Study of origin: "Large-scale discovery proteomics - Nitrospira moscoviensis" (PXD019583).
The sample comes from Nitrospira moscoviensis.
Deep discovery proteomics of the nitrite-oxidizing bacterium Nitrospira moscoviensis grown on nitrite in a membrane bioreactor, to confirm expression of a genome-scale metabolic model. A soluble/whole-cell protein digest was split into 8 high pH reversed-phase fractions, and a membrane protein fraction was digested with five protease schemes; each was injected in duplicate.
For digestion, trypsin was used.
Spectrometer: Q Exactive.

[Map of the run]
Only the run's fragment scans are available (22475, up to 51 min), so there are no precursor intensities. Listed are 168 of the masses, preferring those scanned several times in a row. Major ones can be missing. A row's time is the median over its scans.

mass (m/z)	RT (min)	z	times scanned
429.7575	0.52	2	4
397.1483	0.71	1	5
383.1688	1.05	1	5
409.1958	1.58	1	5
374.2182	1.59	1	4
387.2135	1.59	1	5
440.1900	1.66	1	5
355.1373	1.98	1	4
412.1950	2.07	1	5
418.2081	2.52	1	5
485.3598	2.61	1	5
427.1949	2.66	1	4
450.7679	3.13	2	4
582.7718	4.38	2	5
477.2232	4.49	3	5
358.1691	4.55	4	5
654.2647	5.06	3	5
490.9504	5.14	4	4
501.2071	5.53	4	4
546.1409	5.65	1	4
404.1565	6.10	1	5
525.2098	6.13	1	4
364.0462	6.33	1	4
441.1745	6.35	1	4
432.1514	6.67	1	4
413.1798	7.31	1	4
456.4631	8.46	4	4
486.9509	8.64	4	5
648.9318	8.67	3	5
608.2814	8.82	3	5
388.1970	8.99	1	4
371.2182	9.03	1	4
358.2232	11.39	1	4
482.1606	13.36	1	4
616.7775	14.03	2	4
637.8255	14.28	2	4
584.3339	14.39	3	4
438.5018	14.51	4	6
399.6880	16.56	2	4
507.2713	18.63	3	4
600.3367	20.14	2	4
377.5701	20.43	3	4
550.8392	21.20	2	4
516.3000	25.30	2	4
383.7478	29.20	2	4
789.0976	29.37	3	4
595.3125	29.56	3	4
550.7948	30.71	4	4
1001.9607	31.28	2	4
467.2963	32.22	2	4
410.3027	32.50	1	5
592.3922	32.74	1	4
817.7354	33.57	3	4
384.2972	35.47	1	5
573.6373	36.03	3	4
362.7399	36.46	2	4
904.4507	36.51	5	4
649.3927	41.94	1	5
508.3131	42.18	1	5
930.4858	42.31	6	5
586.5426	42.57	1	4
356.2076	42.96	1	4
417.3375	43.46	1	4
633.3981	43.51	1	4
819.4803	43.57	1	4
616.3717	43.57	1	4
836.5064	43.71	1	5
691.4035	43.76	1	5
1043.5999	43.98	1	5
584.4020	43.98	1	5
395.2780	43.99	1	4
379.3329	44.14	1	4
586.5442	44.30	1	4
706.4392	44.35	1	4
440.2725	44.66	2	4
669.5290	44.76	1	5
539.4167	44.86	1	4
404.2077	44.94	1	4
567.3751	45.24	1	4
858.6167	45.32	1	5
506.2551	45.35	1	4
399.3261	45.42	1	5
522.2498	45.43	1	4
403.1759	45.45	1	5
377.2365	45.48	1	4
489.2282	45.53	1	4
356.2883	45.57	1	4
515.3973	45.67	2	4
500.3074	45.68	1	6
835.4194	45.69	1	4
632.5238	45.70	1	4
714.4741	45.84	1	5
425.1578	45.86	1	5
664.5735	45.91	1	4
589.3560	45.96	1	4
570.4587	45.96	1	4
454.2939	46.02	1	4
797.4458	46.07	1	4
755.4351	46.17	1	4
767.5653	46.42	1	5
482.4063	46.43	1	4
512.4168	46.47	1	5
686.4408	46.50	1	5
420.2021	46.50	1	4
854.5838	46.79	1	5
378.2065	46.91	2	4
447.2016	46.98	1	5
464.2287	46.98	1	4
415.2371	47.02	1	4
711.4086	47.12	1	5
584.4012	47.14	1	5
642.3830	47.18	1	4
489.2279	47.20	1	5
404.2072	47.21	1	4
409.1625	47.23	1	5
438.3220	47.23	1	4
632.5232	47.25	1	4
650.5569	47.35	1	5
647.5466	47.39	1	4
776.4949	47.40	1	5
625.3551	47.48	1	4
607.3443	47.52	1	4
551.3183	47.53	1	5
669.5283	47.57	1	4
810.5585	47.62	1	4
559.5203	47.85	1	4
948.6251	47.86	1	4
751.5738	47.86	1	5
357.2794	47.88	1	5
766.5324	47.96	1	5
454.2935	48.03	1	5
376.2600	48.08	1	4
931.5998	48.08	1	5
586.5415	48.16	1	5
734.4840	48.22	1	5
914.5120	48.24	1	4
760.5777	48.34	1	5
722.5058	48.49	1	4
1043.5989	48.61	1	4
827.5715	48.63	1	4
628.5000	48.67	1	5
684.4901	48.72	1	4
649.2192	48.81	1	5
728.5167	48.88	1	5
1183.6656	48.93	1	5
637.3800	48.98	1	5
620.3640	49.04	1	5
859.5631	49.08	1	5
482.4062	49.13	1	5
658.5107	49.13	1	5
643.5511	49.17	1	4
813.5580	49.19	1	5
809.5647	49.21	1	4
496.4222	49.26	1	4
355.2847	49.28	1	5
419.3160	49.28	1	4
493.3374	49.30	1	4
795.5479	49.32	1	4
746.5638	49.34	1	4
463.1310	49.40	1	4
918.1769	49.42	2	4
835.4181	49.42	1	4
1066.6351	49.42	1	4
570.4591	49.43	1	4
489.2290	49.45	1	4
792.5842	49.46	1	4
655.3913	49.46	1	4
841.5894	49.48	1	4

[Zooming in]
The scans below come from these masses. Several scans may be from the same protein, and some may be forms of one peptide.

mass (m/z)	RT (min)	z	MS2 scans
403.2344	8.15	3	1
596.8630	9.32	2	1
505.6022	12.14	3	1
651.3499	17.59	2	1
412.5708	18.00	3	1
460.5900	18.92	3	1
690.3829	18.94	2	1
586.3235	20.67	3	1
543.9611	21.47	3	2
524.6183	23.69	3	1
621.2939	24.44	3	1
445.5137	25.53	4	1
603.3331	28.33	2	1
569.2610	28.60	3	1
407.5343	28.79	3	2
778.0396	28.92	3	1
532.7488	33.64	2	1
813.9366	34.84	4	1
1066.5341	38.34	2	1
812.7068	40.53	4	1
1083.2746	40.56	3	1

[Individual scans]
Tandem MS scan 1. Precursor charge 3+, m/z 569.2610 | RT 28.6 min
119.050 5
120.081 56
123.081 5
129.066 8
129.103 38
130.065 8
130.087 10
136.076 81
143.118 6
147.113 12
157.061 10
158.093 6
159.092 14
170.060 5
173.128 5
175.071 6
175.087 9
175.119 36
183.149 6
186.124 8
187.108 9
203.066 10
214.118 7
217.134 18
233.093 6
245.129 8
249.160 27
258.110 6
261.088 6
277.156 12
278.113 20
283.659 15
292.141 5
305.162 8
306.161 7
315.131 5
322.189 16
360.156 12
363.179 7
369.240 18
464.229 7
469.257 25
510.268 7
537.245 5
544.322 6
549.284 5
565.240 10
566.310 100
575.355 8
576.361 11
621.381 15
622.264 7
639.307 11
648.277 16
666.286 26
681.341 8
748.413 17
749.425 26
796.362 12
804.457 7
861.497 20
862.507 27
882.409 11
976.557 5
Leading candidate: SDGPHATPFDDPFFR 99%
Peak annotations:
119.050 5 none
120.081 56 imm F
123.081 5 none
129.066 8 none
129.103 38 none
130.065 8 none
130.087 10 none
136.076 81 none
143.118 6 none
147.113 12 none
157.061 10 none
158.093 6 y1-NH3
159.092 14 none
170.060 5 none
173.128 5 none
175.071 6 a2
175.087 9 none
175.119 36 y1
183.149 6 none
186.124 8 none
187.108 9 none
203.066 10 b2
214.118 7 none
217.134 18 none
233.093 6 none
245.129 8 none
249.160 27 none
258.110 6 none
261.088 6 none
277.156 12 none
278.113 20 none
283.659 15 y4^2
292.141 5 internal GPH
305.162 8 y2-NH3
306.161 7 none
315.131 5 none
322.189 16 y2
360.156 12 internal PFD
363.179 7 internal GPHA
369.240 18 none
464.229 7 none
469.257 25 y3
510.268 7 none
537.245 5 a6
544.322 6 none
549.284 5 y4-NH3
565.240 10 b6
566.310 100 y4
575.355 8 none
576.361 11 none
621.381 15 none
622.264 7 none
639.307 11 none
648.277 16 b7-H2O
666.286 26 b7
681.341 8 y5
748.413 17 none
749.425 26 none
796.362 12 y6
804.457 7 none
861.497 20 none
862.507 27 none
882.409 11 none
976.557 5 none

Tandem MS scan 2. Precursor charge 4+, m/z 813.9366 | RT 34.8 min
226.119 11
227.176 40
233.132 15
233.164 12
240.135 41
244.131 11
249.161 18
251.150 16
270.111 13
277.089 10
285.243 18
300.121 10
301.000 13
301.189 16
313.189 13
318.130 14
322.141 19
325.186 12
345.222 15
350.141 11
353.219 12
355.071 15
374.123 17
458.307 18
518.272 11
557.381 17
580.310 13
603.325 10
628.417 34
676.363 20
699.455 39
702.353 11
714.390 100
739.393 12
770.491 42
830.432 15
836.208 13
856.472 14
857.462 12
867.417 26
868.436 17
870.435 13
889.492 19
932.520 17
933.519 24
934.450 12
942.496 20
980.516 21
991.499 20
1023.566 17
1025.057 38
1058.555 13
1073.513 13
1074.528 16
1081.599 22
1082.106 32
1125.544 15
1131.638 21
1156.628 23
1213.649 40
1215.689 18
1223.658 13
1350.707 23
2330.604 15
Leading candidate: LLTGYADEEVLGQSLSLLHGPQTDRVAIEK 60%; anything else 40%
Peak annotations:
226.119 11 none
227.176 40 b2
233.132 15 none
233.164 12 none
240.135 41 none
244.131 11 none
249.161 18 none
251.150 16 none
270.111 13 none
277.089 10 none
285.243 18 none
300.121 10 none
301.000 13 none
301.189 16 none
313.189 13 none
318.130 14 none
322.141 19 none
325.186 12 none
345.222 15 none
350.141 11 none
353.219 12 none
355.071 15 none
374.123 17 none
458.307 18 none
518.272 11 none
557.381 17 none
580.310 13 none
603.325 10 none
628.417 34 none
676.363 20 none
699.455 39 none
702.353 11 none
714.390 100 none
739.393 12 none
770.491 42 none
830.432 15 none
836.208 13 none
856.472 14 none
857.462 12 none
867.417 26 none
868.436 17 none
870.435 13 none
889.492 19 none
932.520 17 y17^2
933.519 24 none
934.450 12 none
942.496 20 none
980.516 21 none
991.499 20 none
1023.566 17 none
1025.057 38 y19^2
1058.555 13 none
1073.513 13 b10-H2O
1074.528 16 none
1081.599 22 y20^2
1082.106 32 y20^2 13C
1125.544 15 none
1131.638 21 none
1156.628 23 y10
1213.649 40 y11
1215.689 18 none
1223.658 13 none
1350.707 23 y12
2330.604 15 none

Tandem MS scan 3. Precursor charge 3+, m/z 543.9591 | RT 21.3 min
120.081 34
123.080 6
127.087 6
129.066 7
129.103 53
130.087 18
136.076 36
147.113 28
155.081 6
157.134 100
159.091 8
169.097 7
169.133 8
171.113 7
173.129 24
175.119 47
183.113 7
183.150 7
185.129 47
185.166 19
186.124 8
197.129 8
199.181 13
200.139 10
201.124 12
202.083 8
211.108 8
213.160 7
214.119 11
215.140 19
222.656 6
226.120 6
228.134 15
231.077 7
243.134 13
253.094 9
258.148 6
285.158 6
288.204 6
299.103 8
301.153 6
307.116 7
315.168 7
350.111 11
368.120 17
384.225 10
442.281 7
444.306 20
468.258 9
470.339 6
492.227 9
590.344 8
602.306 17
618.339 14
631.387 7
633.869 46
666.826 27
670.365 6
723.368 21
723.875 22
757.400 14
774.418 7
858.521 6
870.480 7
Leading candidate: ALLEDSNLSGADLRR 90%
Peak annotations:
120.081 34 none
123.080 6 none
127.087 6 none
129.066 7 none
129.103 53 none
130.087 18 none
136.076 36 none
147.113 28 none
155.081 6 none
157.134 100 a2
159.091 8 none
169.097 7 none
169.133 8 none
171.113 7 none
173.129 24 none
175.119 47 y1
183.113 7 none
183.150 7 none
185.129 47 b2
185.166 19 none
186.124 8 none
197.129 8 none
199.181 13 none
200.139 10 none
201.124 12 none
202.083 8 none
211.108 8 none
213.160 7 none
214.119 11 none
215.140 19 none
222.656 6 y3^2
226.120 6 none
228.134 15 none
231.077 7 none
243.134 13 none
253.094 9 none
258.148 6 none
285.158 6 none
288.204 6 none
299.103 8 none
301.153 6 none
307.116 7 none
315.168 7 internal SNL
350.111 11 none
368.120 17 none
384.225 10 none
442.281 7 none
444.306 20 y3
468.258 9 none
470.339 6 none
492.227 9 none
590.344 8 none
602.306 17 y11^2
618.339 14 none
631.387 7 none
633.869 46 none
666.826 27 y12^2
670.365 6 y6-NH3
723.368 21 y13^2
723.875 22 y13^2 13C
757.400 14 y7-NH3
774.418 7 y7
858.521 6 none
870.480 7 y8-NH3

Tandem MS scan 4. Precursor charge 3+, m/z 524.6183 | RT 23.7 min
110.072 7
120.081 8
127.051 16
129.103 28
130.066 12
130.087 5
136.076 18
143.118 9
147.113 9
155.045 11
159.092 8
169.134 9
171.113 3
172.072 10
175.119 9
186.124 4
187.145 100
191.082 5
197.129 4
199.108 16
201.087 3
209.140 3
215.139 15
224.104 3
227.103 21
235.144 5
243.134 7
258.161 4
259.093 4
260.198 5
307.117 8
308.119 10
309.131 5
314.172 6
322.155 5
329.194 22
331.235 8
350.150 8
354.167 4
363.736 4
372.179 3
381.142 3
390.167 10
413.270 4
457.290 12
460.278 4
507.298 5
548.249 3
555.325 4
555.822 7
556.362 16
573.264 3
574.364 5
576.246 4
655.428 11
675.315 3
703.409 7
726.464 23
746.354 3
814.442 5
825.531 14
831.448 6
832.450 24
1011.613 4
Leading candidate: GNPEYWVAVVKPGR 99%
Peak annotations:
110.072 7 none
120.081 8 none
127.051 16 none
129.103 28 none
130.066 12 none
130.087 5 none
136.076 18 imm Y
143.118 9 none
147.113 9 none
155.045 11 b2-NH3
159.092 8 imm W
169.134 9 none
171.113 3 none
172.072 10 b2
175.119 9 y1
186.124 4 none
187.145 100 none
191.082 5 none
197.129 4 none
199.108 16 none
201.087 3 none
209.140 3 none
215.139 15 none
224.104 3 none
227.103 21 none
235.144 5 none
243.134 7 none
258.161 4 none
259.093 4 none
260.198 5 none
307.117 8 none
308.119 10 none
309.131 5 none
314.172 6 none
322.155 5 none
329.194 22 y3
331.235 8 none
350.150 8 none
354.167 4 none
363.736 4 y7^2
372.179 3 none
381.142 3 b4-NH3
390.167 10 internal PEY
413.270 4 y8^2
457.290 12 y4
460.278 4 none
507.298 5 none
548.249 3 none
555.325 4 none
555.822 7 none
556.362 16 y5
573.264 3 none
574.364 5 none
576.246 4 internal PEYW
655.428 11 y6
675.315 3 internal PEYWV
703.409 7 none
726.464 23 y7
746.354 3 internal PEYWVA
814.442 5 none
825.531 14 y8
831.448 6 none
832.450 24 none
1011.613 4 y9

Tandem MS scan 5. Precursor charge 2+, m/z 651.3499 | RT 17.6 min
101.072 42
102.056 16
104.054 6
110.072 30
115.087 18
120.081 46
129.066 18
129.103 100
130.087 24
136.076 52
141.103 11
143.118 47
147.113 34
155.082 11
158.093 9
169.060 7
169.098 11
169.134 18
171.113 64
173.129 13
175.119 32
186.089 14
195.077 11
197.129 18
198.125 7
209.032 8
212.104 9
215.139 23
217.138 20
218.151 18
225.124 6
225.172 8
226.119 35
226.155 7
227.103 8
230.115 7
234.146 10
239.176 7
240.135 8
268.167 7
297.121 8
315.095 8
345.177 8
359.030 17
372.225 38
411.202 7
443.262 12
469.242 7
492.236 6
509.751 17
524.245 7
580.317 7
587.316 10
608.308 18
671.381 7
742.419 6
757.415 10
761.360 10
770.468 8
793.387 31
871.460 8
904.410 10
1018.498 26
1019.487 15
Leading candidate: AVLPQGQFNEAK 99%
Peak annotations:
101.072 42 imm Q
102.056 16 imm E
104.054 6 none
110.072 30 none
115.087 18 none
120.081 46 imm F
129.066 18 none
129.103 100 y1-H2O
130.087 24 y1-NH3
136.076 52 none
141.103 11 none
143.118 47 a2
147.113 34 y1
155.082 11 none
158.093 9 none
169.060 7 none
169.098 11 none
169.134 18 none
171.113 64 b2
173.129 13 none
175.119 32 none
186.089 14 none
195.077 11 none
197.129 18 none
198.125 7 none
209.032 8 none
212.104 9 none
215.139 23 none
217.138 20 none
218.151 18 y2
225.124 6 none
225.172 8 none
226.119 35 none
226.155 7 none
227.103 8 none
230.115 7 none
234.146 10 none
239.176 7 none
240.135 8 none
268.167 7 none
297.121 8 none
315.095 8 none
345.177 8 none
359.030 17 none
372.225 38 none
411.202 7 internal PQGQ
443.262 12 none
469.242 7 none
492.236 6 none
509.751 17 y9^2
524.245 7 none
580.317 7 none
587.316 10 none
608.308 18 y5
671.381 7 none
742.419 6 none
757.415 10 none
761.360 10 none
770.468 8 none
793.387 31 y7
871.460 8 none
904.410 10 none
1018.498 26 y9
1019.487 15 none

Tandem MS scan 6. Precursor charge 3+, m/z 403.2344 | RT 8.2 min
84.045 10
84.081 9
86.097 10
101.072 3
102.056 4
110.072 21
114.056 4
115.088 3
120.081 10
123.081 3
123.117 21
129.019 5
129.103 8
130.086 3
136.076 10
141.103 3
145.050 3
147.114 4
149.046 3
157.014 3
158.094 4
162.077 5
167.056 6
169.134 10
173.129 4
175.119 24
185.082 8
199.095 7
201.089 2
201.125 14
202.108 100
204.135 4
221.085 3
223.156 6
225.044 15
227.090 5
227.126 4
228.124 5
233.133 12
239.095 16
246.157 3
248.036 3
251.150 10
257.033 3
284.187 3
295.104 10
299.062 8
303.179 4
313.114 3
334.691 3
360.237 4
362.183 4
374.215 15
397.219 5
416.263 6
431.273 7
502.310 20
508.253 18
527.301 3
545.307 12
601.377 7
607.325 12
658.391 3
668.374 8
Leading candidate: HIEQVVAAGRK 99%
Peak annotations:
84.045 10 imm E-H2O
84.081 9 imm K-NH3
86.097 10 imm L/I
101.072 3 imm Q
102.056 4 imm E
110.072 21 imm H
114.056 4 none
115.088 3 none
120.081 10 none
123.081 3 none
123.117 21 none
129.019 5 none
129.103 8 y1-H2O
130.086 3 y1-NH3
136.076 10 none
141.103 3 none
145.050 3 none
147.114 4 y1
149.046 3 none
157.014 3 none
158.094 4 none
162.077 5 none
167.056 6 none
169.134 10 none
173.129 4 none
175.119 24 none
185.082 8 none
199.095 7 none
201.089 2 none
201.125 14 none
202.108 100 none
204.135 4 none
221.085 3 none
223.156 6 a2
225.044 15 none
227.090 5 none
227.126 4 none
228.124 5 none
233.133 12 none
239.095 16 none
246.157 3 none
248.036 3 none
251.150 10 b2
257.033 3 none
284.187 3 none
295.104 10 none
299.062 8 none
303.179 4 none
313.114 3 none
334.691 3 none
360.237 4 y3
362.183 4 b3-H2O
374.215 15 none
397.219 5 none
416.263 6 none
431.273 7 y4
502.310 20 y5
508.253 18 b4
527.301 3 y10-NH3^2
545.307 12 none
601.377 7 y6
607.325 12 b5
658.391 3 none
668.374 8 none

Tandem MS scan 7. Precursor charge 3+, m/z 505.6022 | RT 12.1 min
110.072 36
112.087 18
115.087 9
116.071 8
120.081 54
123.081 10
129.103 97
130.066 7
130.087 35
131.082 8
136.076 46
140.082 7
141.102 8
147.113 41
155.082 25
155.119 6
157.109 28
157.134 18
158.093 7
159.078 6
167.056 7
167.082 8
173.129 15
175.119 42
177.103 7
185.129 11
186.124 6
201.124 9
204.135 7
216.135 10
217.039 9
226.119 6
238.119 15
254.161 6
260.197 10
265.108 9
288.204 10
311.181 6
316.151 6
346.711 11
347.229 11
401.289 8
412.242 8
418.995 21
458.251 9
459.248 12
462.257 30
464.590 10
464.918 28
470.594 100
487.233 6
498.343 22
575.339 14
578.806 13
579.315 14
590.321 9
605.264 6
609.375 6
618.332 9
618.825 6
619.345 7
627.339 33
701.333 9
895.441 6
Leading candidate: no peptide assigned

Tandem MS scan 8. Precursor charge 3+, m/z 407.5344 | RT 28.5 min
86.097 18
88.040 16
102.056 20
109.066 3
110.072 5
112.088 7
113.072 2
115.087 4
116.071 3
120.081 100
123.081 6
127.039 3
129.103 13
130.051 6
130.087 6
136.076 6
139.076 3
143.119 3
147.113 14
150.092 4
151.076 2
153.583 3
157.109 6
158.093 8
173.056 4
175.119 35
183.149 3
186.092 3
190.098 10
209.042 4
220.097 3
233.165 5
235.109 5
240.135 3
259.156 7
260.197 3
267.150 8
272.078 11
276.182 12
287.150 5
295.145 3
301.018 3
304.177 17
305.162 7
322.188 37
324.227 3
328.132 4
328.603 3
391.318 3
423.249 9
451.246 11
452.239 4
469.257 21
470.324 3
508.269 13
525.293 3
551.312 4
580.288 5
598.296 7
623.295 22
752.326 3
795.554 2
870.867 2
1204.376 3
Leading candidate: RFFGDEFFR 99%
Peak annotations:
86.097 18 none
88.040 16 imm D
102.056 20 imm E
109.066 3 none
110.072 5 none
112.088 7 imm R-NH3
113.072 2 none
115.087 4 none
116.071 3 none
120.081 100 imm F
123.081 6 none
127.039 3 none
129.103 13 none
130.051 6 none
130.087 6 none
136.076 6 none
139.076 3 none
143.119 3 none
147.113 14 none
150.092 4 none
151.076 2 none
153.583 3 none
157.109 6 y1-H2O
158.093 8 y1-NH3
173.056 4 internal GD
175.119 35 y1
183.149 3 none
186.092 3 none
190.098 10 none
209.042 4 none
220.097 3 none
233.165 5 none
235.109 5 none
240.135 3 none
259.156 7 none
260.197 3 none
267.150 8 internal FF-CO
272.078 11 none
276.182 12 a2
287.150 5 b2-NH3
295.145 3 internal FF
301.018 3 none
304.177 17 b2
305.162 7 y2-NH3
322.188 37 y2
324.227 3 none
328.132 4 none
328.603 3 none
391.318 3 none
423.249 9 a3
451.246 11 b3
452.239 4 none
469.257 21 y3
470.324 3 none
508.269 13 b4
525.293 3 none
551.312 4 none
580.288 5 y4-H2O
598.296 7 y4
623.295 22 b5
752.326 3 none
795.554 2 none
870.867 2 none
1204.376 3 none

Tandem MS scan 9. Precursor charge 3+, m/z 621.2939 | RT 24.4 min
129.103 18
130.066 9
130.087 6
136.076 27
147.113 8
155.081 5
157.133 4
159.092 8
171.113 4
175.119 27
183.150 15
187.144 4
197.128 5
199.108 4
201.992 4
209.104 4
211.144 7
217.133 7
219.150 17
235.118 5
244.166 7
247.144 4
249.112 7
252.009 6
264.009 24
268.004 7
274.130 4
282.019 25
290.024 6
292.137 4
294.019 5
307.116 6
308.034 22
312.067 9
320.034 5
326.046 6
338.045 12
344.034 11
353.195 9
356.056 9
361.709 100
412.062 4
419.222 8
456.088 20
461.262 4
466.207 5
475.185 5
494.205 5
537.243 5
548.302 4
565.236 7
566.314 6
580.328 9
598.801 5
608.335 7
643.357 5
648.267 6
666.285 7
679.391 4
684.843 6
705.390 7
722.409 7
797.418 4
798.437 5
Against scan 1, this peptide measures about 156.10 Da heavier. Recurring here: that scan's b6, b7 and y1. Shifted by that mass, divided by the ion's charge: scan 1's y4 to 722.409 (y5 here), y4^2 to 361.709 (y5^2 here).
Leading candidate: SDGPHATPFDDPFFRR 90%
Peak annotations:
129.103 18 none
130.066 9 none
130.087 6 none
136.076 27 none
147.113 8 none
155.081 5 none
157.133 4 none
159.092 8 none
171.113 4 none
175.119 27 y1
183.150 15 none
187.144 4 none
197.128 5 none
199.108 4 none
201.992 4 none
209.104 4 none
211.144 7 none
217.133 7 none
219.150 17 none
235.118 5 none
244.166 7 none
247.144 4 none
249.112 7 none
252.009 6 none
264.009 24 none
268.004 7 none
274.130 4 none
282.019 25 none
290.024 6 none
292.137 4 none
294.019 5 none
307.116 6 none
308.034 22 none
312.067 9 none
320.034 5 none
326.046 6 none
338.045 12 none
344.034 11 none
353.195 9 y5-NH3^2
356.056 9 none
361.709 100 y5^2
412.062 4 none
419.222 8 y6^2
456.088 20 none
461.262 4 y3-NH3
466.207 5 a5
475.185 5 internal PFDD
494.205 5 b5
537.243 5 a6
548.302 4 internal PFFR
565.236 7 b6
566.314 6 none
580.328 9 none
598.801 5 y9^2
608.335 7 y4-NH3
643.357 5 none
648.267 6 b7-H2O
666.285 7 b7
679.391 4 none
684.843 6 y11^2
705.390 7 y5-NH3
722.409 7 y5
797.418 4 none
798.437 5 none

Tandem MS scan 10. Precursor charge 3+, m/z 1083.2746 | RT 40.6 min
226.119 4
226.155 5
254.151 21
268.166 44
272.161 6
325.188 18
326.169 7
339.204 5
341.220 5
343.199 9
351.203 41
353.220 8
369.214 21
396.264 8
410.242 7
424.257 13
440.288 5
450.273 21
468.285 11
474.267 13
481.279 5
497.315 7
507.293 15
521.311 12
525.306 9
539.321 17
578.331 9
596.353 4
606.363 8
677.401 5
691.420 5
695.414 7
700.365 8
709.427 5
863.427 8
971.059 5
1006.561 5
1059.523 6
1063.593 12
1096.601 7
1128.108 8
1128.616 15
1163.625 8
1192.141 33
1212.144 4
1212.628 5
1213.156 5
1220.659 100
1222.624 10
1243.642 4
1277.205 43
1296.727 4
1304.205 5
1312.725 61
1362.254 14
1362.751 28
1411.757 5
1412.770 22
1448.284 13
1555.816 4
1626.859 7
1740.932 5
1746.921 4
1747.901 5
Leading candidate: GVPVATVAIGGAENAALLAAQILAGRYPEVAER 90%
Peak annotations:
226.119 4 none
226.155 5 a3
254.151 21 b3
268.166 44 internal PVA
272.161 6 internal VAT
325.188 18 none
326.169 7 internal PEV
339.204 5 none
341.220 5 internal VAIG
343.199 9 internal ATVA
351.203 41 none
353.220 8 b4
369.214 21 internal PVAT
396.264 8 a5
410.242 7 none
424.257 13 b5
440.288 5 none
450.273 21 none
468.285 11 internal PVATV
474.267 13 y4
481.279 5 none
497.315 7 none
507.293 15 b6-H2O
521.311 12 none
525.306 9 b6
539.321 17 internal PVATVA
578.331 9 none
596.353 4 none
606.363 8 b7-H2O
677.401 5 b8-H2O
691.420 5 none
695.414 7 b8
700.365 8 y6
709.427 5 none
863.427 8 y7
971.059 5 y18^2
1006.561 5 y19^2
1059.523 6 y9-NH3
1063.593 12 y20^2
1096.601 7 none
1128.108 8 y21^2
1128.616 15 y21^2 13C
1163.625 8 y22^2
1192.141 33 y23^2
1212.144 4 y24-NH3^2
1212.628 5 none
1213.156 5 none
1220.659 100 y24^2
1222.624 10 none
1243.642 4 y11-NH3
1277.205 43 y25^2
1296.727 4 none
1304.205 5 y26-NH3^2
1312.725 61 y26^2
1362.254 14 y27^2
1362.751 28 y27^2 13C
1411.757 5 none
1412.770 22 y28^2
1448.284 13 y29^2
1555.816 4 y14-NH3
1626.859 7 y15-NH3
1740.932 5 none
1746.921 4 none
1747.901 5 none

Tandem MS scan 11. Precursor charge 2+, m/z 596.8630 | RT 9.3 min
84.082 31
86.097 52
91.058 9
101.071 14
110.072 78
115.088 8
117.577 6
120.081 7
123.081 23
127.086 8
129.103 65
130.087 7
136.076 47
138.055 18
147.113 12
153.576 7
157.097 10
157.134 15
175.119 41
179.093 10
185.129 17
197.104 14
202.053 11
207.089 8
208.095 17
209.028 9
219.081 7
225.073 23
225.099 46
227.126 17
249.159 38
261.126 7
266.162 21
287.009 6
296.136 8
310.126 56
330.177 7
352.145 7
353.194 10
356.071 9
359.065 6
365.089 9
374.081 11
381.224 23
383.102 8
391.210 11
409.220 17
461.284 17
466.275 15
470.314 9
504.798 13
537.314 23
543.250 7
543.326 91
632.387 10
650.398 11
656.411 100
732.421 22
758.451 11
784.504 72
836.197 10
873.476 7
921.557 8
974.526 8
Leading candidate: LASHKLPVATR 99%
Peak annotations:
84.082 31 imm K-NH3
86.097 52 imm L/I
91.058 9 none
101.071 14 none
110.072 78 imm H
115.088 8 none
117.577 6 none
120.081 7 none
123.081 23 none
127.086 8 none
129.103 65 none
130.087 7 none
136.076 47 none
138.055 18 none
147.113 12 none
153.576 7 none
157.097 10 none
157.134 15 a2
175.119 41 y1
179.093 10 none
185.129 17 b2
197.104 14 internal SH-CO
202.053 11 none
207.089 8 internal SH-H2O
208.095 17 none
209.028 9 none
219.081 7 none
225.073 23 none
225.099 46 internal SH
227.126 17 none
249.159 38 none
261.126 7 none
266.162 21 internal HK
287.009 6 none
296.136 8 internal ASH
310.126 56 none
330.177 7 y3-NH3
352.145 7 none
353.194 10 internal SHK
356.071 9 none
359.065 6 none
365.089 9 none
374.081 11 none
381.224 23 a4
383.102 8 none
391.210 11 b4-H2O
409.220 17 b4
461.284 17 y8^2
466.275 15 internal SHKL
470.314 9 none
504.798 13 y9^2
537.314 23 b5
543.250 7 none
543.326 91 y5
632.387 10 b6-H2O
650.398 11 b6
656.411 100 y6
732.421 22 none
758.451 11 none
784.504 72 y7
836.197 10 none
873.476 7 none
921.557 8 y8
974.526 8 none

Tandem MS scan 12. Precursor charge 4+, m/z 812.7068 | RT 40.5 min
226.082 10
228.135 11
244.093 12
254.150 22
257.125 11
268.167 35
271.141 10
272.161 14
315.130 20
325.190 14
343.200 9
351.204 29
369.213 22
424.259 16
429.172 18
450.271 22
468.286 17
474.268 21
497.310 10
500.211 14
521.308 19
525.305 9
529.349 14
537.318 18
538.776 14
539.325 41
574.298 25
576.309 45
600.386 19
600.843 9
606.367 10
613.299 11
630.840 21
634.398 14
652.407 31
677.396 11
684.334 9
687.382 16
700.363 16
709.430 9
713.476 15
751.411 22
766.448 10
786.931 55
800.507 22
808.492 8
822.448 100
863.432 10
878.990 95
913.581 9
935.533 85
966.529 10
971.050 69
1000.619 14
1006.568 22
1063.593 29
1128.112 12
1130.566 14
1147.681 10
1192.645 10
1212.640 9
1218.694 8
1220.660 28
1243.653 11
The same neutral mass as scan 10, in a different charge state and at about the same time. The peaks in common include scan 10's y4, y6, y7, y18^2, y19^2, y20^2, y21^2 and y24^2.
Leading candidate: GVPVATVAIGGAENAALLAAQILAGRYPEVAER 99%
Peak annotations:
226.082 10 internal EN-H2O
228.135 11 internal IGG
244.093 12 internal EN
254.150 22 b3
257.125 11 internal NAA
268.167 35 internal PVA
271.141 10 internal AAQ
272.161 14 internal VAT
315.130 20 internal AEN
325.190 14 none
343.200 9 internal ATVA
351.204 29 none
369.213 22 internal PVAT
424.259 16 b5
429.172 18 none
450.271 22 none
468.286 17 internal PVATV
474.268 21 y4
497.310 10 a6
500.211 14 none
521.308 19 none
525.305 9 b6
529.349 14 none
537.318 18 none
538.776 14 y9^2
539.325 41 none
574.298 25 y10^2
576.309 45 none
600.386 19 none
600.843 9 none
606.367 10 b7-H2O
613.299 11 none
630.840 21 y11^2
634.398 14 none
652.407 31 none
677.396 11 b8-H2O
684.334 9 none
687.382 16 y12^2
700.363 16 y6
709.430 9 none
713.476 15 none
751.411 22 y13^2
766.448 10 none
786.931 55 y14^2
800.507 22 none
808.492 8 b9
822.448 100 y15^2
863.432 10 y7
878.990 95 y16^2
913.581 9 none
935.533 85 y17^2
966.529 10 none
971.050 69 y18^2
1000.619 14 none
1006.568 22 y19^2
1063.593 29 y20^2
1128.112 12 y21^2
1130.566 14 y10-NH3
1147.681 10 none
1192.645 10 none
1212.640 9 none
1218.694 8 none
1220.660 28 y24^2
1243.653 11 y11-NH3

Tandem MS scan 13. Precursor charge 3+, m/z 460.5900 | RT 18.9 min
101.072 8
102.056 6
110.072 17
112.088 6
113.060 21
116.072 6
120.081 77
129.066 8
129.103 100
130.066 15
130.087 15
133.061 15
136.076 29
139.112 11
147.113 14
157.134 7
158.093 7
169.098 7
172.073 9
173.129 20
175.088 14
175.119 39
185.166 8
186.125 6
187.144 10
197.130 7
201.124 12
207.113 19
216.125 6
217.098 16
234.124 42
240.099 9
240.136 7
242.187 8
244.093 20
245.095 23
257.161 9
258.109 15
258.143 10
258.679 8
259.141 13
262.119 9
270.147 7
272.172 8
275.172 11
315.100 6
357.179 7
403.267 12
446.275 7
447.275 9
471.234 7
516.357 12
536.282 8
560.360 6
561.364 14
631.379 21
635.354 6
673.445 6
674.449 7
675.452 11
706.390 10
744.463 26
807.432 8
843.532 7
Leading candidate: NFSSTVIDLKQK 99%
Peak annotations:
101.072 8 imm Q
102.056 6 none
110.072 17 none
112.088 6 none
113.060 21 none
116.072 6 none
120.081 77 imm F
129.066 8 none
129.103 100 y1-H2O
130.066 15 none
130.087 15 y1-NH3
133.061 15 none
136.076 29 none
139.112 11 none
147.113 14 y1
157.134 7 none
158.093 7 none
169.098 7 none
172.073 9 none
173.129 20 none
175.088 14 none
175.119 39 none
185.166 8 none
186.125 6 none
187.144 10 none
197.130 7 none
201.124 12 none
207.113 19 none
216.125 6 none
217.098 16 none
234.124 42 a2
240.099 9 none
240.136 7 none
242.187 8 none
244.093 20 none
245.095 23 b2-NH3
257.161 9 y2-H2O
258.109 15 none
258.143 10 y2-NH3
258.679 8 y4^2
259.141 13 none
262.119 9 b2
270.147 7 none
272.172 8 none
275.172 11 y2
315.100 6 none
357.179 7 none
403.267 12 y3
446.275 7 none
447.275 9 none
471.234 7 none
516.357 12 y4
536.282 8 none
560.360 6 none
561.364 14 none
631.379 21 y5
635.354 6 none
673.445 6 none
674.449 7 none
675.452 11 none
706.390 10 none
744.463 26 y6
807.432 8 none
843.532 7 y7
Probable second peptide in the scan: ITAVVFDR/2 at m/z 460.76, with 175.119: y1, 536.282: y4, 635.354: y5, 706.390: y6, 807.432: y7

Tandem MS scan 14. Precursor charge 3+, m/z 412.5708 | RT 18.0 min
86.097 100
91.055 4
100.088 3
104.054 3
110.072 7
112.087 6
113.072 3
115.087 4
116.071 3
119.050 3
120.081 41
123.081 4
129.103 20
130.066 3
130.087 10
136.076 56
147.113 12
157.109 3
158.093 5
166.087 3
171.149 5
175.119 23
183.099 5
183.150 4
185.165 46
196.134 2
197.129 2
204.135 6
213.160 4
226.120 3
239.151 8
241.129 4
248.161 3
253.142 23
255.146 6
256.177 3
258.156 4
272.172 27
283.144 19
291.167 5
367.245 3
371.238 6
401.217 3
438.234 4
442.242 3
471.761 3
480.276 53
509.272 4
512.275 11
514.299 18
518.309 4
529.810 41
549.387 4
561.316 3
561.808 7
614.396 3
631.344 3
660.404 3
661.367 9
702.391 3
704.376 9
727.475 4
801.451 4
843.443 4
Leading candidate: LVVRGEFLM(ox)R 90%
Peak annotations:
86.097 100 imm L/I
91.055 4 none
100.088 3 none
104.054 3 imm M
110.072 7 none
112.087 6 imm R-NH3
113.072 3 none
115.087 4 none
116.071 3 none
119.050 3 none
120.081 41 imm F
123.081 4 none
129.103 20 none
130.066 3 none
130.087 10 none
136.076 56 none
147.113 12 none
157.109 3 y1-H2O
158.093 5 y1-NH3
166.087 3 none
171.149 5 none
175.119 23 y1
183.099 5 none
183.150 4 none
185.165 46 a2
196.134 2 none
197.129 2 none
204.135 6 none
213.160 4 b2
226.120 3 none
239.151 8 none
241.129 4 none
248.161 3 none
253.142 23 none
255.146 6 none
256.177 3 none
258.156 4 y2-CH4SO
272.172 27 none
283.144 19 y4-NH3^2
291.167 5 none
367.245 3 none
371.238 6 y3-CH4SO
401.217 3 none
438.234 4 none
442.242 3 internal VRGE
471.761 3 none
480.276 53 y8-CH4SO^2
509.272 4 none
512.275 11 y8^2
514.299 18 none
518.309 4 y4-CH4SO
529.810 41 y9-CH4SO^2
549.387 4 none
561.316 3 none
561.808 7 y9^2
614.396 3 none
631.344 3 none
660.404 3 none
661.367 9 none
702.391 3 none
704.376 9 y6-CH4SO
727.475 4 none
801.451 4 none
843.443 4 none

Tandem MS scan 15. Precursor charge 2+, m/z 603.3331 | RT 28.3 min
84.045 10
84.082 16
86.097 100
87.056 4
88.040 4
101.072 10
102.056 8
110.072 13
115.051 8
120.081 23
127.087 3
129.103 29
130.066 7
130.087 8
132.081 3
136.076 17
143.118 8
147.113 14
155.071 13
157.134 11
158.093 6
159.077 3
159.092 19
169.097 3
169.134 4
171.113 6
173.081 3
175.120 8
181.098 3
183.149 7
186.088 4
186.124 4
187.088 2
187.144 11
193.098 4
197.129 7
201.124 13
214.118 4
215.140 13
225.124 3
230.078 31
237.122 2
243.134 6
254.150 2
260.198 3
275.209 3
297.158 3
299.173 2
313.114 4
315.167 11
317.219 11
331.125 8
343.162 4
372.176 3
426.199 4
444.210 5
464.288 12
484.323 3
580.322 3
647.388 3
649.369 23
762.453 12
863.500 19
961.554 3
Leading candidate: GGDITLGQFGLK 99%
Peak annotations:
84.045 10 imm Q-NH3
84.082 16 imm K-NH3
86.097 100 imm L/I
87.056 4 a2
88.040 4 imm D
101.072 10 imm Q
102.056 8 none
110.072 13 none
115.051 8 b2
120.081 23 imm F
127.087 3 none
129.103 29 y1-H2O
130.066 7 none
130.087 8 y1-NH3
132.081 3 none
136.076 17 none
143.118 8 internal LG-CO
147.113 14 y1
155.071 13 none
157.134 11 none
158.093 6 internal GQ-CO
159.077 3 none
159.092 19 none
169.097 3 none
169.134 4 none
171.113 6 internal LG
173.081 3 none
175.120 8 none
181.098 3 none
183.149 7 none
186.088 4 internal GQ
186.124 4 none
187.088 2 none
187.144 11 internal IT-CO
193.098 4 none
197.129 7 internal IT-H2O
201.124 13 none
214.118 4 none
215.140 13 internal IT
225.124 3 none
230.078 31 b3
237.122 2 none
243.134 6 none
254.150 2 none
260.198 3 y2
275.209 3 none
297.158 3 none
299.173 2 internal LGQ
313.114 4 none
315.167 11 a4
317.219 11 y3
331.125 8 none
343.162 4 b4
372.176 3 none
426.199 4 b5-H2O
444.210 5 b5
464.288 12 y4
484.323 3 none
580.322 3 none
647.388 3 none
649.369 23 y6
762.453 12 y7
863.500 19 y8
961.554 3 none

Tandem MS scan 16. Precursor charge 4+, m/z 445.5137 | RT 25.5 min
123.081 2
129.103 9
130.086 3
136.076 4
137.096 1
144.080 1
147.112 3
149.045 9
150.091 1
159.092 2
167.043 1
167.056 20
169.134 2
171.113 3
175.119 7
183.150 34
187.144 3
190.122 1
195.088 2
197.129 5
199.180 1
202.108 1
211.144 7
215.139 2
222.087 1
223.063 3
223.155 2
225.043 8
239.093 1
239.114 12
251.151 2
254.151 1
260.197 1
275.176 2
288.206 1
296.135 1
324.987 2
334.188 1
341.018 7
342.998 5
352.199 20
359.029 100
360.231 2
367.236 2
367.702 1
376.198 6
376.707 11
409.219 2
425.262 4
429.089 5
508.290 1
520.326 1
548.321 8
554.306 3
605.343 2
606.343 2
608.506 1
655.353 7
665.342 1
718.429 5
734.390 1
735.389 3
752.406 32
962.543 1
Leading candidate: THLPVIGVPIPTEHLR 99%
Peak annotations:
123.081 2 none
129.103 9 none
130.086 3 none
136.076 4 none
137.096 1 none
144.080 1 none
147.112 3 none
149.045 9 none
150.091 1 none
159.092 2 none
167.043 1 none
167.056 20 none
169.134 2 none
171.113 3 none
175.119 7 y1
183.150 34 none
187.144 3 none
190.122 1 none
195.088 2 none
197.129 5 none
199.180 1 none
202.108 1 none
211.144 7 none
215.139 2 none
222.087 1 none
223.063 3 none
223.155 2 none
225.043 8 none
239.093 1 none
239.114 12 b2
251.151 2 none
254.151 1 internal GVP
260.197 1 none
275.176 2 none
288.206 1 y2
296.135 1 none
324.987 2 none
334.188 1 b3-H2O
341.018 7 none
342.998 5 none
352.199 20 b3
359.029 100 none
360.231 2 none
367.236 2 internal PVIG
367.702 1 y6-H2O^2
376.198 6 none
376.707 11 y6^2
409.219 2 none
425.262 4 y3
429.089 5 none
508.290 1 none
520.326 1 a5
548.321 8 b5
554.306 3 y4
605.343 2 none
606.343 2 none
608.506 1 none
655.353 7 y5
665.342 1 none
718.429 5 b7
734.390 1 y6-H2O
735.389 3 none
752.406 32 y6
962.543 1 y8

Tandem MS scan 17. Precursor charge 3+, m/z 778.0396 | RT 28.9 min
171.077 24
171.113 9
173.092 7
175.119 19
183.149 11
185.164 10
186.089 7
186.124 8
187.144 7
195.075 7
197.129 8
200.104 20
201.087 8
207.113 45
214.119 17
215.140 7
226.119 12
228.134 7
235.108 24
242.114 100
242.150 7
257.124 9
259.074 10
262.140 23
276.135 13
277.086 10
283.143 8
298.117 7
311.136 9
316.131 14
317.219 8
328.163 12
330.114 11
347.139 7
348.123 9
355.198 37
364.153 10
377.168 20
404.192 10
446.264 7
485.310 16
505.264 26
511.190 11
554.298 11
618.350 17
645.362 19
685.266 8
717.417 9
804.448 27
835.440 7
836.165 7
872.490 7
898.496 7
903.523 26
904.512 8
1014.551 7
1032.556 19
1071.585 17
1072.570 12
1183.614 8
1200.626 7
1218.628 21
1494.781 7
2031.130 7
Leading candidate: YAEM(ox)AQQFQWEVSVIKDDK selected as M+1 98%
Peak annotations:
171.077 24 none
171.113 9 none
173.092 7 none
175.119 19 none
183.149 11 none
185.164 10 none
186.089 7 none
186.124 8 none
187.144 7 none
195.075 7 none
197.129 8 none
200.104 20 none
201.087 8 none
207.113 45 a2
214.119 17 none
215.140 7 none
226.119 12 none
228.134 7 none
235.108 24 b2
242.114 100 none
242.150 7 none
257.124 9 none
259.074 10 none
262.140 23 y2
276.135 13 none
277.086 10 none
283.143 8 none
298.117 7 none
311.136 9 none
316.131 14 none
317.219 8 none
328.163 12 internal AQQ
330.114 11 internal AEM(ox)-H2O
347.139 7 internal M(ox)AQ
348.123 9 internal AEM(ox)
355.198 37 none
364.153 10 b3
377.168 20 y3
404.192 10 internal QQF
446.264 7 none
485.310 16 none
505.264 26 y4
511.190 11 b4
554.298 11 none
618.350 17 y5
645.362 19 none
685.266 8 none
717.417 9 y6
804.448 27 y7
835.440 7 none
836.165 7 none
872.490 7 none
898.496 7 none
903.523 26 y8
904.512 8 none
1014.551 7 y9-H2O
1032.556 19 y9
1071.585 17 none
1072.570 12 none
1183.614 8 none
1200.626 7 y10-H2O
1218.628 21 y10
1494.781 7 none
2031.130 7 none

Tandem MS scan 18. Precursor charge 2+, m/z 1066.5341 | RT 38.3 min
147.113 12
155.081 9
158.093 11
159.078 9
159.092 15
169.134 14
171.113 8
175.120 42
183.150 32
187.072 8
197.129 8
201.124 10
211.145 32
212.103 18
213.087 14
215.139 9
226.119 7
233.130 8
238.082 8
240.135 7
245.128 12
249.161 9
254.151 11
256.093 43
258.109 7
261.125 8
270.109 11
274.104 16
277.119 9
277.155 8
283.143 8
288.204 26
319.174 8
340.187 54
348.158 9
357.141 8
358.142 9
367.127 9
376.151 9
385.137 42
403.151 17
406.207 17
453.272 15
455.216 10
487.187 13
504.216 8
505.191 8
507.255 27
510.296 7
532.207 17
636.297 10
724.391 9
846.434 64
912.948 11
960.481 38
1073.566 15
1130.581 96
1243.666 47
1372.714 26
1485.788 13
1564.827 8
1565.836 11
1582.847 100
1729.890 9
Leading candidate: DGTEFPLEIGLNPLETSSGR 99%
Peak annotations:
147.113 12 none
155.081 9 none
158.093 11 y1-NH3
159.078 9 internal GT
159.092 15 none
169.134 14 none
171.113 8 internal IG
175.120 42 y1
183.150 32 internal PL-CO
187.072 8 none
197.129 8 none
201.124 10 none
211.145 32 internal PL
212.103 18 internal NP
213.087 14 none
215.139 9 none
226.119 7 none
233.130 8 none
238.082 8 none
240.135 7 none
245.128 12 internal FP
249.161 9 none
254.151 11 none
256.093 43 b3-H2O
258.109 7 none
261.125 8 none
270.109 11 none
274.104 16 b3
277.119 9 internal EF
277.155 8 none
283.143 8 none
288.204 26 none
319.174 8 y3
340.187 54 internal PLE
348.158 9 none
357.141 8 none
358.142 9 none
367.127 9 none
376.151 9 none
385.137 42 b4-H2O
403.151 17 b4
406.207 17 y4
453.272 15 internal PLEI
455.216 10 none
487.187 13 none
504.216 8 none
505.191 8 none
507.255 27 y5
510.296 7 internal PLEIG
532.207 17 b5-H2O
636.297 10 y6
724.391 9 none
846.434 64 y8
912.948 11 none
960.481 38 y9
1073.566 15 y10
1130.581 96 y11
1243.666 47 y12
1372.714 26 y13
1485.788 13 y14
1564.827 8 y15-H2O
1565.836 11 y15-NH3
1582.847 100 y15
1729.890 9 none

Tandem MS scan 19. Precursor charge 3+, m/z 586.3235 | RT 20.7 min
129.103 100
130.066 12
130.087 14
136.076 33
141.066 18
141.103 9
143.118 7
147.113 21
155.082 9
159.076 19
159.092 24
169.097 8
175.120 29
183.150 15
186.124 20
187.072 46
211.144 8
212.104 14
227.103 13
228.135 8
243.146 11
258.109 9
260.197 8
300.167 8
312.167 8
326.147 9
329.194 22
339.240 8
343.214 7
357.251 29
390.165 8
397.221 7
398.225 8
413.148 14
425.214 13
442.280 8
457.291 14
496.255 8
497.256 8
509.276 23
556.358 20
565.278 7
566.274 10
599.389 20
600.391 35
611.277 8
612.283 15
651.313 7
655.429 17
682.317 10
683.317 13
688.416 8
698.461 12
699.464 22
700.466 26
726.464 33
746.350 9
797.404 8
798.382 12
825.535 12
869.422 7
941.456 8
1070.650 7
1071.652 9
Compared with scan 4, the neutral mass is about 185.12 Da heavier. Recurring here: scan 4's y1, y3, y4, y5, y6, y7 and y8.
Leading candidate: GKGNPEYWVAVVKPGR 99%
Peak annotations:
129.103 100 none
130.066 12 none
130.087 14 none
136.076 33 imm Y
141.066 18 none
141.103 9 none
143.118 7 none
147.113 21 none
155.082 9 none
159.076 19 none
159.092 24 imm W
169.097 8 b2-NH3
175.120 29 y1
183.150 15 none
186.124 20 b2
187.072 46 none
211.144 8 none
212.104 14 none
227.103 13 none
228.135 8 none
243.146 11 b3
258.109 9 none
260.197 8 none
300.167 8 internal KGN
312.167 8 y3-NH3
326.147 9 none
329.194 22 y3
339.240 8 none
343.214 7 none
357.251 29 none
390.165 8 internal PEY
397.221 7 internal KGNP
398.225 8 none
413.148 14 none
425.214 13 none
442.280 8 none
457.291 14 y4
496.255 8 none
497.256 8 none
509.276 23 none
556.358 20 y5
565.278 7 b6-H2O
566.274 10 none
599.389 20 none
600.391 35 none
611.277 8 none
612.283 15 none
651.313 7 none
655.429 17 y6
682.317 10 none
683.317 13 none
688.416 8 none
698.461 12 none
699.464 22 none
700.466 26 none
726.464 33 y7
746.350 9 b7
797.404 8 none
798.382 12 none
825.535 12 y8
869.422 7 none
941.456 8 none
1070.650 7 none
1071.652 9 none

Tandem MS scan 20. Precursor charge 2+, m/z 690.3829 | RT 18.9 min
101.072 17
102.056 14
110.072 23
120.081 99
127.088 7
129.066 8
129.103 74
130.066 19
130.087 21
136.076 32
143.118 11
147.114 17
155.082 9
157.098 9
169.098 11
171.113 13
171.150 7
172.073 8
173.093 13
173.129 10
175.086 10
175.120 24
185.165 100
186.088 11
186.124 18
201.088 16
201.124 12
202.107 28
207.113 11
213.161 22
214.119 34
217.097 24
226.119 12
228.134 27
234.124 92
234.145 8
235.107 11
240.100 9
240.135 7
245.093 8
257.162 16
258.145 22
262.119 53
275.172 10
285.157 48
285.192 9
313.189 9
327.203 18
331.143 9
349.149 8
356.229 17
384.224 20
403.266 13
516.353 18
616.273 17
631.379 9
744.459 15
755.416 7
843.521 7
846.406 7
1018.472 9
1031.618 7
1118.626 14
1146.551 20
Same neutral mass as scan 13, at another charge and at about the same time. Recurring here: scan 13's b2, y1, y2, y3, y4, y5, y6 and y7.
Leading candidate: NFSSTVIDLKQK 99%
Peak annotations:
101.072 17 imm Q
102.056 14 none
110.072 23 none
120.081 99 imm F
127.088 7 none
129.066 8 none
129.103 74 y1-H2O
130.066 19 none
130.087 21 y1-NH3
136.076 32 none
143.118 11 none
147.114 17 y1
155.082 9 none
157.098 9 none
169.098 11 none
171.113 13 none
171.150 7 none
172.073 8 none
173.093 13 none
173.129 10 none
175.086 10 none
175.120 24 none
185.165 100 none
186.088 11 none
186.124 18 none
201.088 16 none
201.124 12 none
202.107 28 none
207.113 11 none
213.161 22 none
214.119 34 none
217.097 24 none
226.119 12 none
228.134 27 none
234.124 92 a2
234.145 8 none
235.107 11 none
240.100 9 none
240.135 7 none
245.093 8 b2-NH3
257.162 16 y2-H2O
258.145 22 y2-NH3
262.119 53 b2
275.172 10 y2
285.157 48 none
285.192 9 none
313.189 9 none
327.203 18 none
331.143 9 b3-H2O
349.149 8 b3
356.229 17 none
384.224 20 none
403.266 13 y3
516.353 18 y4
616.273 17 none
631.379 9 y5
744.459 15 y6
755.416 7 none
843.521 7 y7
846.406 7 b8-H2O
1018.472 9 none
1031.618 7 y9
1118.626 14 y10
1146.551 20 none

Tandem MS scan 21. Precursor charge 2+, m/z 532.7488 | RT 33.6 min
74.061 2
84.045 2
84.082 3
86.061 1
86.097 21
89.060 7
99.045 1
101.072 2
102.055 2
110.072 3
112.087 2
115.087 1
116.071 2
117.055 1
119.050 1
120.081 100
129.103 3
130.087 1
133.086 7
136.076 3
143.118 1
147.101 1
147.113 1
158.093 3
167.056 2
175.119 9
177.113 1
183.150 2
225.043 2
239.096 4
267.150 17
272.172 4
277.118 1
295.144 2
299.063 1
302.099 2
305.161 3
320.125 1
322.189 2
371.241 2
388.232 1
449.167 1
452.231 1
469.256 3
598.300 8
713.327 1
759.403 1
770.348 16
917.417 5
Against scan 8, this peptide measures about 156.10 Da lighter. Shared peaks include scan 8's y1, y2, y3 and y4. Shifted by that mass: that scan's b3 to 295.144 (b2 here).
Leading candidate: FFGDEFFR 99%
Peak annotations:
74.061 2 none
84.045 2 imm E-H2O
84.082 3 none
86.061 1 none
86.097 21 none
89.060 7 none
99.045 1 none
101.072 2 none
102.055 2 imm E
110.072 3 none
112.087 2 imm R-NH3
115.087 1 none
116.071 2 none
117.055 1 none
119.050 1 none
120.081 100 imm F
129.103 3 none
130.087 1 none
133.086 7 none
136.076 3 none
143.118 1 none
147.101 1 none
147.113 1 none
158.093 3 y1-NH3
167.056 2 none
175.119 9 y1
177.113 1 none
183.150 2 none
225.043 2 none
239.096 4 none
267.150 17 a2
272.172 4 none
277.118 1 internal EF
295.144 2 b2
299.063 1 none
302.099 2 internal GDE
305.161 3 y2-NH3
320.125 1 internal FGD
322.189 2 y2
371.241 2 none
388.232 1 none
449.167 1 internal FGDE
452.231 1 y3-NH3
469.256 3 y3
598.300 8 y4
713.327 1 y5
759.403 1 none
770.348 16 y6
917.417 5 y7

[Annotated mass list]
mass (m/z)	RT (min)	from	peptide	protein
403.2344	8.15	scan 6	HIEQVVAAGRK	histidine kinase (A0A0K2G6N9)
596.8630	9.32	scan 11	LASHKLPVATR	rplP
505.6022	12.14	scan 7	no label	-
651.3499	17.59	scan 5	AVLPQGQFNEAK	Pentapeptide repeat protein (A0A0K2GGY8)
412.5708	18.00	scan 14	LVVRGEFLM(ox)R	rplP
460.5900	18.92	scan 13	NFSSTVIDLKQK	secG
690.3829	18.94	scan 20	NFSSTVIDLKQK	secG
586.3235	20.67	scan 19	GKGNPEYWVAVVKPGR	rplP
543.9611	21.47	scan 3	ALLEDSNLSGADLRR	Pentapeptide repeat protein (A0A0K2GGY8)
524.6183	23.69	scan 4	GNPEYWVAVVKPGR	rplP
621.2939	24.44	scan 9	SDGPHATPFDDPFFRR	Putative periplasmic serine endoprotease DegP-like (A0A0K2GG75)
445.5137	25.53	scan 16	THLPVIGVPIPTEHLR	purE
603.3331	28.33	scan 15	GGDITLGQFGLK	rplP
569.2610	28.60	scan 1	SDGPHATPFDDPFFR	Putative periplasmic serine endoprotease DegP-like (A0A0K2GG75)
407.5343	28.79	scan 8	RFFGDEFFR	Putative periplasmic serine endoprotease DegP-like (A0A0K2GG75)
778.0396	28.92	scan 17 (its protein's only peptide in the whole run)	YAEM(ox)AQQFQWEVSVIKDDK selected as M+1	Putative Peptidase M48, Ste24p (A0A0K2G8I6) (rests on one peptide)
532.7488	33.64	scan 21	FFGDEFFR	Putative periplasmic serine endoprotease DegP-like (A0A0K2GG75)
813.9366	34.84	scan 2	LLTGYADEEVLGQSLSLLHGPQTDRVAIEK (uncertain)	histidine kinase (A0A0K2G6N9), if the peptide is right
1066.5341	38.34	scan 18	DGTEFPLEIGLNPLETSSGR	histidine kinase (A0A0K2G6N9)
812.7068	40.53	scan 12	GVPVATVAIGGAENAALLAAQILAGRYPEVAER	purE
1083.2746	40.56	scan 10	GVPVATVAIGGAENAALLAAQILAGRYPEVAER	purE

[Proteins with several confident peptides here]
- Scans 1, 8, 9 and 21: 4 peptides of Putative periplasmic serine endoprotease DegP-like (NITMOv2_3472, A0A0K2GG75). These scans cover residues 96-119 of its 513 residues.
- Scans 3 and 5: 2 peptides of Pentapeptide repeat protein (NITMOv2_3836, A0A0K2GGY8). These scans cover residues 120-134 and 355-366 of its 468 residues.
- Scans 4, 11, 14, 15 and 19: 5 peptides of Large ribosomal subunit protein uL16 (rplP, A0A0K2G9J2). These scans cover residues 24-35, 86-101 and 120-140 of its 144 residues.
- Scans 6 and 18: 2 peptides of histidine kinase (NITMOv2_0173, A0A0K2G6N9). These scans cover residues 381-400 and 598-608 of its 956 residues. Scan 2 may belong here too.
- Scans 10, 12 and 16: 2 peptides of N5-carboxyaminoimidazole ribonucleotide mutase (purE, A0A0K2GI72). These scans cover residues 100-115 and 129-161 of its 196 residues.